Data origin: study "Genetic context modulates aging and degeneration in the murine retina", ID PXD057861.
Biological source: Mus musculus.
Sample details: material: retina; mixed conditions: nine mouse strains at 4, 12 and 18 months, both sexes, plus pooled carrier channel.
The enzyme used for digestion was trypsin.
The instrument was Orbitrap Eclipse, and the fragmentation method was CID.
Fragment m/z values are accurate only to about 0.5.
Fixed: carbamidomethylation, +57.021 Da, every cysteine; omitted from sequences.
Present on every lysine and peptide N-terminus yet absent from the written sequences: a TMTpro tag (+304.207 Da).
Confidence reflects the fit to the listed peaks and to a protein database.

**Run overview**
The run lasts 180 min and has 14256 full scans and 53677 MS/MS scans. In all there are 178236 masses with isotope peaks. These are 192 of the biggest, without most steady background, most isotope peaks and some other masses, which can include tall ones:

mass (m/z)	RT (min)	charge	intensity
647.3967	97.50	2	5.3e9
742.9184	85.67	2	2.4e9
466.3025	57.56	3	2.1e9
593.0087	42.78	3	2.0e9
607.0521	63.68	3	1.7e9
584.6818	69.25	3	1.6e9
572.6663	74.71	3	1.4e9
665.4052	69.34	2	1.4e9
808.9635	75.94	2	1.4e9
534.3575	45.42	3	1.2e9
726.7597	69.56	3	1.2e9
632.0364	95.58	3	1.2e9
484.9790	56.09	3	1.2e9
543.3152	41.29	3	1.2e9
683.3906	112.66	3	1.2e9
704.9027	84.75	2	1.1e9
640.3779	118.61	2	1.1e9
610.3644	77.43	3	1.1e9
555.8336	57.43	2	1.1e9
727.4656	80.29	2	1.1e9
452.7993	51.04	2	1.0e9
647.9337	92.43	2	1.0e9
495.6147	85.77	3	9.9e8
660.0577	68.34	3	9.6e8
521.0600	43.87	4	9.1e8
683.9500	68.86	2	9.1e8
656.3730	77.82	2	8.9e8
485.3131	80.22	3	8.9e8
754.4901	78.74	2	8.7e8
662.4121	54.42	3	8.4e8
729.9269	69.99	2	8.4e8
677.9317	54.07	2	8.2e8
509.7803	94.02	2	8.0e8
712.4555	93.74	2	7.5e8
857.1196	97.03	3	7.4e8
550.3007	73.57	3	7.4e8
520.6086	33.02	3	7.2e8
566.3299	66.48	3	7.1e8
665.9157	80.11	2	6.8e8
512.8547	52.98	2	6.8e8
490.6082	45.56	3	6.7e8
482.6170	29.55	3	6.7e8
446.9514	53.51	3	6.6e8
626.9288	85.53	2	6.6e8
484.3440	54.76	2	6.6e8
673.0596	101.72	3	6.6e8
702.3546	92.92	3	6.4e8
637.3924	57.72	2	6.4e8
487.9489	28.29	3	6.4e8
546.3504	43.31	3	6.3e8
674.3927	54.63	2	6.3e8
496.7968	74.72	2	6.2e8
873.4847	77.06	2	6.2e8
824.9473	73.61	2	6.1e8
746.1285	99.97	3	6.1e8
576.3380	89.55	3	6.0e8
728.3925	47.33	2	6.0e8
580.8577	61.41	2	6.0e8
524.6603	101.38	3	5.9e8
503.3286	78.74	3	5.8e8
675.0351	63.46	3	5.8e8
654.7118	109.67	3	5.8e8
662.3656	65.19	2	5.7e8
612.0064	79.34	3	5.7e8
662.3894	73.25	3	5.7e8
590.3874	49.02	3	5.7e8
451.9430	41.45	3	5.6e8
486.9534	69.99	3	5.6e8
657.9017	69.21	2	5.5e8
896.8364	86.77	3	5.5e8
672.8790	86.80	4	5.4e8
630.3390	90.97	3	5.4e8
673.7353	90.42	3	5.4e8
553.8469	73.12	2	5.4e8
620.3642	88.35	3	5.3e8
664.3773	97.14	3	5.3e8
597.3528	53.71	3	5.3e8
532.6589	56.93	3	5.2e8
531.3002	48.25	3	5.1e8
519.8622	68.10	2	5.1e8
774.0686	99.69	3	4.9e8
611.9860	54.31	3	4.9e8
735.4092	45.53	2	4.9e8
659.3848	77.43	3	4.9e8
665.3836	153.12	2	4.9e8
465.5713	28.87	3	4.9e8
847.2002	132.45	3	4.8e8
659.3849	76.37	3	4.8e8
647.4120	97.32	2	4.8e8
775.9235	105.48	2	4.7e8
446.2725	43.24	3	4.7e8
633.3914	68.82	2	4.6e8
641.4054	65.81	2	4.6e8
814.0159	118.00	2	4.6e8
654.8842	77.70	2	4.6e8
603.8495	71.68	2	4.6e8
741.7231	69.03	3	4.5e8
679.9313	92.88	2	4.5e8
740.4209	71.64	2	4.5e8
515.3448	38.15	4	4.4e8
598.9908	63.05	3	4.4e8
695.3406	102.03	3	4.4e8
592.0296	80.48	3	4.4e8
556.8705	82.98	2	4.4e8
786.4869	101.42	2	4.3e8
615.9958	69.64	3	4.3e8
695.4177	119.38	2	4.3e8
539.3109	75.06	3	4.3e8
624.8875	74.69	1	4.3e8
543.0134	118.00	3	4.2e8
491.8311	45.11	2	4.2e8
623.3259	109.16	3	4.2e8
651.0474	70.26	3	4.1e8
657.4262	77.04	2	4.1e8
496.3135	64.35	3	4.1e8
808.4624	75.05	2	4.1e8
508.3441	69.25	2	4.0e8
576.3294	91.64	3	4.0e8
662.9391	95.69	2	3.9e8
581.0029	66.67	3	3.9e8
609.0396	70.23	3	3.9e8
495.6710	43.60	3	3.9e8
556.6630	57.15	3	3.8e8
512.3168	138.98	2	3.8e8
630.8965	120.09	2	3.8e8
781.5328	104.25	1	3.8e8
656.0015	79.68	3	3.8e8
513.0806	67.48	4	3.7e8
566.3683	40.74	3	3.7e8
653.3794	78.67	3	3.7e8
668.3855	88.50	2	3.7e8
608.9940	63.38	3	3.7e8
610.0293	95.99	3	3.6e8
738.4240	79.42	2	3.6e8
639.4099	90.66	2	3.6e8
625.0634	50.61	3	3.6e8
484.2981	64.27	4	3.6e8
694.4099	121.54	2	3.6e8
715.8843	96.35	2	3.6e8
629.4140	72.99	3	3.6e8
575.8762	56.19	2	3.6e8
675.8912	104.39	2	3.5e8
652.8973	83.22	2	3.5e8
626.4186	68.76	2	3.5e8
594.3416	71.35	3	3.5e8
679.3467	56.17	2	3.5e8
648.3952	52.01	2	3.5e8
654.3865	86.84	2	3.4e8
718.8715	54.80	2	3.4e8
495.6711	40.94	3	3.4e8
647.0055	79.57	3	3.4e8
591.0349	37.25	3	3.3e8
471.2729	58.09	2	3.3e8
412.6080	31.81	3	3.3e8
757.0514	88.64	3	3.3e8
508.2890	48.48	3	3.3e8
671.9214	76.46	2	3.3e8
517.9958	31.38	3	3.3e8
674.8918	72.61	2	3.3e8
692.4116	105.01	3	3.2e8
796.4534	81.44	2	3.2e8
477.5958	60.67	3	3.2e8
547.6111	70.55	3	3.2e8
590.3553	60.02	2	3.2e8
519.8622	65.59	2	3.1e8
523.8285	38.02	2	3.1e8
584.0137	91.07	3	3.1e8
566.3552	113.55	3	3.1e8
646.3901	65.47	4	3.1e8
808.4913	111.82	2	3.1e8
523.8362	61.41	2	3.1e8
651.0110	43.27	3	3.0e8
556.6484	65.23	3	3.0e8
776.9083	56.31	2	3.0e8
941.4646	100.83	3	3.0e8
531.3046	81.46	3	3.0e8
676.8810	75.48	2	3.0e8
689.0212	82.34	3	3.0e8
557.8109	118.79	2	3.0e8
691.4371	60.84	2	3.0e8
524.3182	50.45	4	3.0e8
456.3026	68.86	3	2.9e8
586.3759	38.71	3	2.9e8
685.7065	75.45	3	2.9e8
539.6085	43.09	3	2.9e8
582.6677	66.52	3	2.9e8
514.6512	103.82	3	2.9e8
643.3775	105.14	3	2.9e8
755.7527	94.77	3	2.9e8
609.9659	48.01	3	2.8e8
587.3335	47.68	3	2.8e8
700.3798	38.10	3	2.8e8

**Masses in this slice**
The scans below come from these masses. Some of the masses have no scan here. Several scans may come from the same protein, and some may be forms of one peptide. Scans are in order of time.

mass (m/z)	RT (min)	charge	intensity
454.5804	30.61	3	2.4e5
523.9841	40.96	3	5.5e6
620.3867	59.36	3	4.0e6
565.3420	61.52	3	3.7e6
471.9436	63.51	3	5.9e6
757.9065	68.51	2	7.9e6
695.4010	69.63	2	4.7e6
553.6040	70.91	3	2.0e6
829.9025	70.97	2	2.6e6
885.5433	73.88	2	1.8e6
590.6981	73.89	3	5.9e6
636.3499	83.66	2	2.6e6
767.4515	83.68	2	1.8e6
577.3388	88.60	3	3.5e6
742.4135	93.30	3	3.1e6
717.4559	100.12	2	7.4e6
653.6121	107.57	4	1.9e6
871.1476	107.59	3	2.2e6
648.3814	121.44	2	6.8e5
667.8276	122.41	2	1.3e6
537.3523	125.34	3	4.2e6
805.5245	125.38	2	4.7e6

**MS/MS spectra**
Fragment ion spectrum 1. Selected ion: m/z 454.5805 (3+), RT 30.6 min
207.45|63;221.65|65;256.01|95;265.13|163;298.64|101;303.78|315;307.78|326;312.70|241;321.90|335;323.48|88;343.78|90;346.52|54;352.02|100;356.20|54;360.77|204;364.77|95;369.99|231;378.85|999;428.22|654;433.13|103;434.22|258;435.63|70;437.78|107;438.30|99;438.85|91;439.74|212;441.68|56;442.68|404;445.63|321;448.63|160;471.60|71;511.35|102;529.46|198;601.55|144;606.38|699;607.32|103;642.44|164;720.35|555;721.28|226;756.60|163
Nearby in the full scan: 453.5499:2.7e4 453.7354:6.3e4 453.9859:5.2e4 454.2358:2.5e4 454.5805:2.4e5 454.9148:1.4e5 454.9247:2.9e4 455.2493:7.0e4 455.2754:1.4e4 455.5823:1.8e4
Proposed sequence: HSINPYGNR
Estimated confidence: 0.95
Peak labels: 221.65: b1++; 303.78: y5++; 321.90: b3++; 346.52: y3; 360.77: y6++; 369.99: b4-H2O++; 378.85: b4++; 511.35: b2-H2O; 529.46: b2; 606.38: y5; 607.32: y5 M+1; 642.44: b3; 720.35: y6; 721.28: y6 M+1; 756.60: b4

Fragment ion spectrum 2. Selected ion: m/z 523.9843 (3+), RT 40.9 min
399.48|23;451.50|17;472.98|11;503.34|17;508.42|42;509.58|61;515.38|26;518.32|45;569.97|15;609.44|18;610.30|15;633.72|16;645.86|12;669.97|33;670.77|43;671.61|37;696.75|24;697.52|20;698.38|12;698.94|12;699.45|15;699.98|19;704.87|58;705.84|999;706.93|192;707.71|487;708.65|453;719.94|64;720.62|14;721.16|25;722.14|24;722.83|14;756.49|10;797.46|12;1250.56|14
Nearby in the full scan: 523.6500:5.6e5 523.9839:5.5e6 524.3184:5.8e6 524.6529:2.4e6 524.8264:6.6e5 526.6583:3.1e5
Proposed sequence: ARPGQFTGK
Estimated confidence: 0.90
Peak labels: 508.42: y2; 515.38: b2-NH3; 518.32: parent-H2O+++; 756.49: y4

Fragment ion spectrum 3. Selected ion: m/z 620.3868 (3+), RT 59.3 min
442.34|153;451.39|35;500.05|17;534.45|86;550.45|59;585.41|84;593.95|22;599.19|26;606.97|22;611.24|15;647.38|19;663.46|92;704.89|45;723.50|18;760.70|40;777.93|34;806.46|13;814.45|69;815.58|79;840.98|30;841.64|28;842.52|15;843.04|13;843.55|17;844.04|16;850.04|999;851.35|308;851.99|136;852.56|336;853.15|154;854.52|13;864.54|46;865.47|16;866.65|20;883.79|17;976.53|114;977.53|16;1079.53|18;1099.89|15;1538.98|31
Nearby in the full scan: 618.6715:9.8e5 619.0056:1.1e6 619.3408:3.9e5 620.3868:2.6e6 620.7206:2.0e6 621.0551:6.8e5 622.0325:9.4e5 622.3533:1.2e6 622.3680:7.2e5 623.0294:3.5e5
Proposed sequence: GGDIITDKK
Estimated confidence: 0.99
Peak labels: 442.34: y2++; 451.39: y1; 534.45: b3; 550.45: y4++; 606.97: y5++; 647.38: b4; 663.46: y6++; 704.89: b8++; 760.70: b5; 866.65: y2-NH3; 976.53: b7; 977.53: b7 M+1

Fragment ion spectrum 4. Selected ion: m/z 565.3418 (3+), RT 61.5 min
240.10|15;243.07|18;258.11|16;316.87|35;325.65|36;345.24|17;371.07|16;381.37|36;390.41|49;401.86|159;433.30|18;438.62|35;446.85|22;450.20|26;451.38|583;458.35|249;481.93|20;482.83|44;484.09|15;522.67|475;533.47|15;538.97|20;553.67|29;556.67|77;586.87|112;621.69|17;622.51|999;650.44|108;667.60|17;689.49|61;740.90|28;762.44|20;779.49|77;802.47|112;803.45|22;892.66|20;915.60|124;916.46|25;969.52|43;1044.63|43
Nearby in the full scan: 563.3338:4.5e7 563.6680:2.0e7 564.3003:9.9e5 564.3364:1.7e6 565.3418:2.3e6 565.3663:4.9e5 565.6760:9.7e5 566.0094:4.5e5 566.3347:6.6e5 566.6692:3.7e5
Proposed sequence: QQQLLEQAK
Estimated confidence: 0.99
Peak labels: 325.65: y3++; 381.37: y4-H2O++; 390.41: y4++; 401.86: b4++; 446.85: y5++; 451.38: y1; 458.35: b5++; 522.67: b6++; 586.87: b7++; 622.51: b8++; 650.44: y3; 689.49: b3; 779.49: y4; 802.47: b4; 803.45: b4 M+1; 892.66: y5; 915.60: b5; 916.46: b5 M+1; 1044.63: b6

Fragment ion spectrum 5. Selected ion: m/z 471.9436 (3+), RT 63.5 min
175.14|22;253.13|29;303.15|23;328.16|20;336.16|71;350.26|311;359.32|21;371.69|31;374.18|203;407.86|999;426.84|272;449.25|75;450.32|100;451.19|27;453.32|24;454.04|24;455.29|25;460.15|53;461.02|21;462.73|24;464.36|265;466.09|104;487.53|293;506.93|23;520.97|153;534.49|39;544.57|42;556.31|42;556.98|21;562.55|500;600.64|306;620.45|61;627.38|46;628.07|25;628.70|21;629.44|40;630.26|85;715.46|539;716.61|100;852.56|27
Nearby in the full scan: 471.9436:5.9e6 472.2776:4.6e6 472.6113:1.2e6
Proposed sequence: GSLHDLLAQR
Estimated confidence: 0.99
Peak labels: 175.14: y1; 303.15: y2; 350.26: b4++; 374.18: y3; 407.86: b5++; 426.84: y7++; 449.25: b2; 464.36: b6++; 466.09: parent-H2O+++; 487.53: y4; 520.97: b7++; 534.49: a3; 562.55: b3; 600.64: y5; 620.45: b9++; 715.46: y6; 716.61: y6 M+1; 852.56: y7

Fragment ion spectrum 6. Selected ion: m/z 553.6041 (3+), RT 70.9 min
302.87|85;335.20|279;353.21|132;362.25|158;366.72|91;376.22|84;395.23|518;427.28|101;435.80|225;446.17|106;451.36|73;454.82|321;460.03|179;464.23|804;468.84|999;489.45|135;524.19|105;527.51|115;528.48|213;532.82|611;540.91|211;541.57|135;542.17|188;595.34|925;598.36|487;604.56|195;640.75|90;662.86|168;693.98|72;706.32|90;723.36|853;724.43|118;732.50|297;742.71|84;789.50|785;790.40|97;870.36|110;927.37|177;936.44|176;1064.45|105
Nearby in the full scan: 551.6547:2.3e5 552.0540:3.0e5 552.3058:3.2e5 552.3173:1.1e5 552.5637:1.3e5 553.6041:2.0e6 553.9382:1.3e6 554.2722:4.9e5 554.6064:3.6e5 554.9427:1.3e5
Proposed sequence: ALDQGFQMECR
Estimated confidence: 0.99
Peak labels: 302.87: b3++; 335.20: y2; 353.21: y5-H2O++; 362.25: y5++; 376.22: b1; 395.23: b5++; 435.80: y6++; 446.17: y3-H2O; 460.03: b6-H2O++; 464.23: y3; 468.84: b6++; 489.45: b2; 528.48: y8++; 532.82: b7++; 595.34: y4; 598.36: b8++; 604.56: b3; 662.86: b9++; 706.32: y5-NH3; 723.36: y5; 724.43: y5 M+1; 732.50: b4; 789.50: b5; 790.40: b5 M+1; 870.36: y6; 927.37: y7; 936.44: b6

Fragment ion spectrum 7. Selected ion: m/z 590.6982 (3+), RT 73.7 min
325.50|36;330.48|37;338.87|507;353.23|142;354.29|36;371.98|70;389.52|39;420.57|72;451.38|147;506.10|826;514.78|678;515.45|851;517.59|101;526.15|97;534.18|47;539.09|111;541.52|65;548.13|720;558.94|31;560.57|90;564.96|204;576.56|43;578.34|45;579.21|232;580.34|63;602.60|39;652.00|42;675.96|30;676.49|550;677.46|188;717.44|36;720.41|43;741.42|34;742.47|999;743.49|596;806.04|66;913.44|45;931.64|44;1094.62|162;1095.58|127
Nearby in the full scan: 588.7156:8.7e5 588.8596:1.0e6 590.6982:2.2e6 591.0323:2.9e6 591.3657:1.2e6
Proposed sequence: VLPQPPGTPQK
Estimated confidence: 0.99
Peak labels: 338.87: y3++; 451.38: y1; 514.78: y7++; 539.09: b8-H2O++; 548.13: b8++; 579.21: y8++ or y2; 676.49: y3; 677.46: y3 M+1; 742.47: b4; 743.49: b4 M+1; 931.64: y6; 1094.62: b8; 1095.58: b8 M+1

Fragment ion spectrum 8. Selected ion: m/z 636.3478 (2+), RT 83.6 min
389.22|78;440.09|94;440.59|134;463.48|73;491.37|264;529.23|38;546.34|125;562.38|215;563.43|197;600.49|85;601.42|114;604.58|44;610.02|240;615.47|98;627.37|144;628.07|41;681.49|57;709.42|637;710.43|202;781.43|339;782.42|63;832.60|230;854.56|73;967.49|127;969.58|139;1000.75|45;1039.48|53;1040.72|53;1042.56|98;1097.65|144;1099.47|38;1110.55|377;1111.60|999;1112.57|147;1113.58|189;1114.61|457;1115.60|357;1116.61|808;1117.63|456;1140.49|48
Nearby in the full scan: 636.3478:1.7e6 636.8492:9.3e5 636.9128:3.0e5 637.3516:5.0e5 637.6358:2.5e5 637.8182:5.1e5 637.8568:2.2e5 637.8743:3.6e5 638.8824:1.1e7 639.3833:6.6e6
Proposed sequence: WAFPYQR
Estimated confidence: 0.98
Peak labels: 463.48: a1; 491.37: b1; 546.34: y4-NH3; 562.38: b2; 627.37: parent-H2O++; 681.49: a3; 709.42: b3; 710.43: y5; 781.43: y6; 782.42: y6 M+1; 969.58: b5; 1097.65: b6

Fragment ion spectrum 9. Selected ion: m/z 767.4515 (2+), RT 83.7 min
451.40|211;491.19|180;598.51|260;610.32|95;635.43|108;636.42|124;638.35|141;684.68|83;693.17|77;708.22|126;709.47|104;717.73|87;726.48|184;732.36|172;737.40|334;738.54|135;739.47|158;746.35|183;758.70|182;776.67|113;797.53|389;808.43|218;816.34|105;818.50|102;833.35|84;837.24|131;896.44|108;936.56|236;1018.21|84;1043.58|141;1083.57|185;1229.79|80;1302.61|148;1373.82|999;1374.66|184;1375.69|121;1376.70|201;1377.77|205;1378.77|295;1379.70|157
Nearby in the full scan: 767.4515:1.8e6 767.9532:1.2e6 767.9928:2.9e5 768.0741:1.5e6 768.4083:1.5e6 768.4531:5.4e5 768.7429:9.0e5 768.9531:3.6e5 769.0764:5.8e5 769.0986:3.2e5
Proposed sequence: GEFVAQFK
Estimated confidence: 0.99
Peak labels: 451.40: y1; 491.19: b2; 598.51: y2; 610.32: a3; 638.35: b3; 709.47: y3-NH3 or a4; 726.48: y3; 737.40: b4; 738.54: b4 M+1; 758.70: parent-H2O++; 797.53: y4; 808.43: b5; 896.44: y5; 936.56: b6; 1043.58: y6; 1083.57: b7

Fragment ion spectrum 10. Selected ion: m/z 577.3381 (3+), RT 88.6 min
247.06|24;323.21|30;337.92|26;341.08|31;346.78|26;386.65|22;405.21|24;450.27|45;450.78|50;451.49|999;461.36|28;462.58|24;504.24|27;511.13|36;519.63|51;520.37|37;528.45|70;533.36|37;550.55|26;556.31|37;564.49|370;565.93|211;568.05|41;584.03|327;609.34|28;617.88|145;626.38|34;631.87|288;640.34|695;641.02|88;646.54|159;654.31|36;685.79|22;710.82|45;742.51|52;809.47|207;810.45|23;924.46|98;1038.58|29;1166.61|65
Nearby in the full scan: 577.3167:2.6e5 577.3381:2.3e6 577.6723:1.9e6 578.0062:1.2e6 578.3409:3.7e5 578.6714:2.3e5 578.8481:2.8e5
Proposed sequence: LDLYDNQIK
Estimated confidence: 0.99
Peak labels: 346.78: y3++; 405.21: b4++; 451.49: y1; 461.36: y5++; 533.36: b2; 564.49: y2; 584.03: b7++; 640.34: b8++; 646.54: b3; 809.47: b4; 810.45: b4 M+1; 924.46: b5; 1038.58: b6; 1166.61: b7

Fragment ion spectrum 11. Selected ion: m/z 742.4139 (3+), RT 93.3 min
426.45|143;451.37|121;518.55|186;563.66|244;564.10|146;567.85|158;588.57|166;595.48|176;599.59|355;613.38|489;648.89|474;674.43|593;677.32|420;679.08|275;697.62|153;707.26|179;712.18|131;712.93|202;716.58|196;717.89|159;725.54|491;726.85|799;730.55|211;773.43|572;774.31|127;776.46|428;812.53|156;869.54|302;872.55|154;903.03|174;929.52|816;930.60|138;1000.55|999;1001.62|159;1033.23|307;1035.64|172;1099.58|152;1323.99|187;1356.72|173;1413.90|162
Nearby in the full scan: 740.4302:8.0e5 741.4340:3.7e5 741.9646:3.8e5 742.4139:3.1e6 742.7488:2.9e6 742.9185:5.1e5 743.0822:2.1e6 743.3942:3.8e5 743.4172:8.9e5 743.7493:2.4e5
Proposed sequence: IGLHSGPCVAGVVGLTMPR
Estimated confidence: 0.99
Peak labels: 563.66: b8++; 613.38: b9++; 648.89: b10++; 674.43: y6; 677.32: b11++; 679.08: y13++; 707.26: y14++; 717.89: b12-H2O++; 725.54: b4; 726.85: b12++; 773.43: y7; 774.31: y7 M+1; 776.46: b13++; 812.53: b5; 869.54: b6; 872.55: y8; 903.03: b16-H2O++; 929.52: y9; 930.60: y9 M+1; 1000.55: y10; 1001.62: y10 M+1; 1099.58: y11; 1356.72: y13

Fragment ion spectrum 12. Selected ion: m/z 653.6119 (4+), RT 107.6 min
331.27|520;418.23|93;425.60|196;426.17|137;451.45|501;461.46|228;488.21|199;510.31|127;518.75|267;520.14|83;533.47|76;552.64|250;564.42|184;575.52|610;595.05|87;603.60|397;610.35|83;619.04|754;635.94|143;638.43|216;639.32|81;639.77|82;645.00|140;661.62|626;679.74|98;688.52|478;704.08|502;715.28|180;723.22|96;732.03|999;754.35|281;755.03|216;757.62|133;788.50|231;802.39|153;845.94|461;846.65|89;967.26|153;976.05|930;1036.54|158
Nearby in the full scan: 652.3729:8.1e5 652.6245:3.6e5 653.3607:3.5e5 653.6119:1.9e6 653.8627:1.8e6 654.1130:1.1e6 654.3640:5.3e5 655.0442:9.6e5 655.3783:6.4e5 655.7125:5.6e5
Proposed sequence: IFNNGADLSGITEENAPLK
Estimated confidence: 0.99
Peak labels: 331.27: y3++; 418.23: b1; 451.45: y1; 564.42: y2; 575.52: b8++; 603.60: y8++; 619.04: b9++; 638.43: b10-H2O++; 661.62: y3; 688.52: y10++; 704.08: b11++; 732.03: y11++; 754.35: b12++; 788.50: y12++; 845.94: y13++; 846.65: y5; 967.26: y16++ or b16-H2O++; 976.05: b16++; 1036.54: b7

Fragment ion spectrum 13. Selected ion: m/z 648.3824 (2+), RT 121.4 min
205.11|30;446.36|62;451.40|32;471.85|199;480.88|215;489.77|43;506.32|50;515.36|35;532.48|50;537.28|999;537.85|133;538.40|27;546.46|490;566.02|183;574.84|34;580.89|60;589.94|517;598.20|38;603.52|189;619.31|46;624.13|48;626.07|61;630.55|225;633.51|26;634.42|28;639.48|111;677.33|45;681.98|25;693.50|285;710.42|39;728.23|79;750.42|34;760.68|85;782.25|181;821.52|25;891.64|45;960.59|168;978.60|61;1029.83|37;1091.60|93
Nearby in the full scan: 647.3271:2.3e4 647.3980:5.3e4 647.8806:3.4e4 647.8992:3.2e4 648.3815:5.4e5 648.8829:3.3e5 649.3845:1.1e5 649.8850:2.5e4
Proposed sequence: GIAFPTSISV
Estimated confidence: 0.99
Peak labels: 205.11: y2; 506.32: y5; 546.46: b3; 603.52: y6; 639.48: parent-H2O++; 693.50: b4; 750.42: y7; 821.52: y8; 891.64: b6; 960.59: b7-H2O; 978.60: b7; 1091.60: b8

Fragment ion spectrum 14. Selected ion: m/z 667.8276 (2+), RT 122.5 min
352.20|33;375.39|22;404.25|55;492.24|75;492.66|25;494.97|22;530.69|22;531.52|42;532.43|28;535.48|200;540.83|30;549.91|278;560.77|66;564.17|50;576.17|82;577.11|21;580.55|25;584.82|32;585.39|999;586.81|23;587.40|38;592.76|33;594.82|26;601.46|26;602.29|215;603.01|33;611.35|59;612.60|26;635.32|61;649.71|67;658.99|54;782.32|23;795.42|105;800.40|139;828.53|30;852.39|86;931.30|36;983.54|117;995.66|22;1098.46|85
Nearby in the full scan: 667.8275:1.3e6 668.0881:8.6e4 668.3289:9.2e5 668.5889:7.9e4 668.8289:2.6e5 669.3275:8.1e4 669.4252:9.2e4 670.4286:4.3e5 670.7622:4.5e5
Proposed sequence: VMPYGMDAF
Estimated confidence: 0.99
Peak labels: 352.20: y3; 404.25: b1; 535.48: b2; 658.99: parent-H2O++; 782.32: y7-H2O; 795.42: b4; 800.40: y7; 852.39: b5; 931.30: y8; 983.54: b6; 1098.46: b7

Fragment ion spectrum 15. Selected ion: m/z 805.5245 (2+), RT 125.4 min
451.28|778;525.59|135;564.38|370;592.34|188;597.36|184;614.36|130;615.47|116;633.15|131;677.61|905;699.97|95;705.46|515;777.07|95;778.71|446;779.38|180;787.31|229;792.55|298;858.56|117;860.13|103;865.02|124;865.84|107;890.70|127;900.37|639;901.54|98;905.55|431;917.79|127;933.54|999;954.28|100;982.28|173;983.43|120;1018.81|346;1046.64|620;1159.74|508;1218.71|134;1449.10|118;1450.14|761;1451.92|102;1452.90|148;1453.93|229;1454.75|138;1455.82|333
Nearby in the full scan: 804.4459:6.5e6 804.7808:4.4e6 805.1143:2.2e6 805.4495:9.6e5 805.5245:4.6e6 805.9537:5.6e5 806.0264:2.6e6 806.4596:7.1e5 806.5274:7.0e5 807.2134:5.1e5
Proposed sequence: SSLLLDLIK
Estimated confidence: 0.99
Peak labels: 451.28: y1 or a2; 564.38: y2 or a3; 592.34: b3; 677.61: y3; 705.46: b4; 792.55: y4; 905.55: y5; 933.54: b6; 1018.81: y6; 1046.64: b7; 1159.74: b8; 1218.71: y8

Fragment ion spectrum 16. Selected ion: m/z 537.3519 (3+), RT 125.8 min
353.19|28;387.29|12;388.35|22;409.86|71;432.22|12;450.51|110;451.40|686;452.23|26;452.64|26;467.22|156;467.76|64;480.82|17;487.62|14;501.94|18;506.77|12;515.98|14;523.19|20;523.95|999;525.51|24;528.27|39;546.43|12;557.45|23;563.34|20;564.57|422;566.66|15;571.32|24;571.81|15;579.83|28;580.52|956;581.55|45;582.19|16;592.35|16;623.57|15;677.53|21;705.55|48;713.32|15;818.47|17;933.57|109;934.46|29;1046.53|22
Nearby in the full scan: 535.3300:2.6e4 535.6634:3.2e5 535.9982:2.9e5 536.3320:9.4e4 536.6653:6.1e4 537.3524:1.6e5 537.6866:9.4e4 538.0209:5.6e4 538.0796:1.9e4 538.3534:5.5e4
Same neutral mass as scan 15, at another charge and at about the same time. The peaks in common include scan 15's b4, b6 and y3.
Proposed sequence: SSLLLDLIK
Estimated confidence: 0.99
Peak labels: 353.19: b4++; 409.86: b5++; 451.40: y1; 452.23: y1 M+1; 467.22: b6++; 523.95: b7++; 557.45: y7-H2O++; 564.57: y2; 571.32: b8-H2O++; 580.52: b8++; 677.53: y3; 705.55: b4; 933.57: b6; 934.46: b6 M+1

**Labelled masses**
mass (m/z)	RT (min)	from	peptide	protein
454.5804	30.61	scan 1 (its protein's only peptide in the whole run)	HSINPYGNR	Dffb (rests on one peptide)
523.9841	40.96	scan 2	ARPGQFTGK	Gucy2e
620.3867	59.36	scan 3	GGDIITDKK	Cngb1
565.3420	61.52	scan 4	QQQLLEQAK	Cngb1
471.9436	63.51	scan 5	GSLHDLLAQR	Gucy2e
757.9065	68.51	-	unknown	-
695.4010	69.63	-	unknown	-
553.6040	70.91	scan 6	ALDQGFQMECR	Gucy2e
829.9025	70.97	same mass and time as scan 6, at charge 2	ALDQGFQMECR	Gucy2e
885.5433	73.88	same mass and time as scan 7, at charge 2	VLPQPPGTPQK	Cngb1
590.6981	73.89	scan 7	VLPQPPGTPQK	Cngb1
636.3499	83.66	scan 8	WAFPYQR	Cngb1
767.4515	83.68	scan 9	GEFVAQFK	Pa2g4
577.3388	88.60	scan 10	LDLYDNQIK	Ppp1r7
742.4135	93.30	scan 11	IGLHSGPCVAGVVGLTMPR	Gucy2e
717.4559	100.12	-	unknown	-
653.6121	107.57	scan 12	IFNNGADLSGITEENAPLK	Serpina1b (or a close relative)
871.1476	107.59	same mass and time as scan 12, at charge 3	IFNNGADLSGITEENAPLK	Serpina1b (or a close relative)
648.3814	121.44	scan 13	GIAFPTSISV	Pa2g4
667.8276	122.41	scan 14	VMPYGMDAF	Msi1
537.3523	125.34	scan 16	SSLLLDLIK	Gucy2e (or a close relative)
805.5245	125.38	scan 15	SSLLLDLIK	Gucy2e (or a close relative)

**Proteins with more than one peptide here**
- Scans 2, 5, 6, 11, 15 and 16: 5 peptides of Retinal guanylyl cyclase 1 (Gucy2e, P52785). These scans cover residues 628-637, 647-655, 980-998, 1033-1043 and 1100-1108 of its 1108 residues. 1 of the peptides could also come from a close relative.
- Scans 3, 4, 7 and 8: 4 peptides of Cyclic nucleotide-gated channel beta-1 (Cngb1, E1AZ71). These scans cover residues 8-18, 754-760, 794-802 and 1224-1232 of its 1325 residues.
- Scans 9 and 13: 2 peptides of Proliferation-associated protein 2G4 (Pa2g4, P50580). These scans cover residues 73-82 and 313-320 of its 394 residues.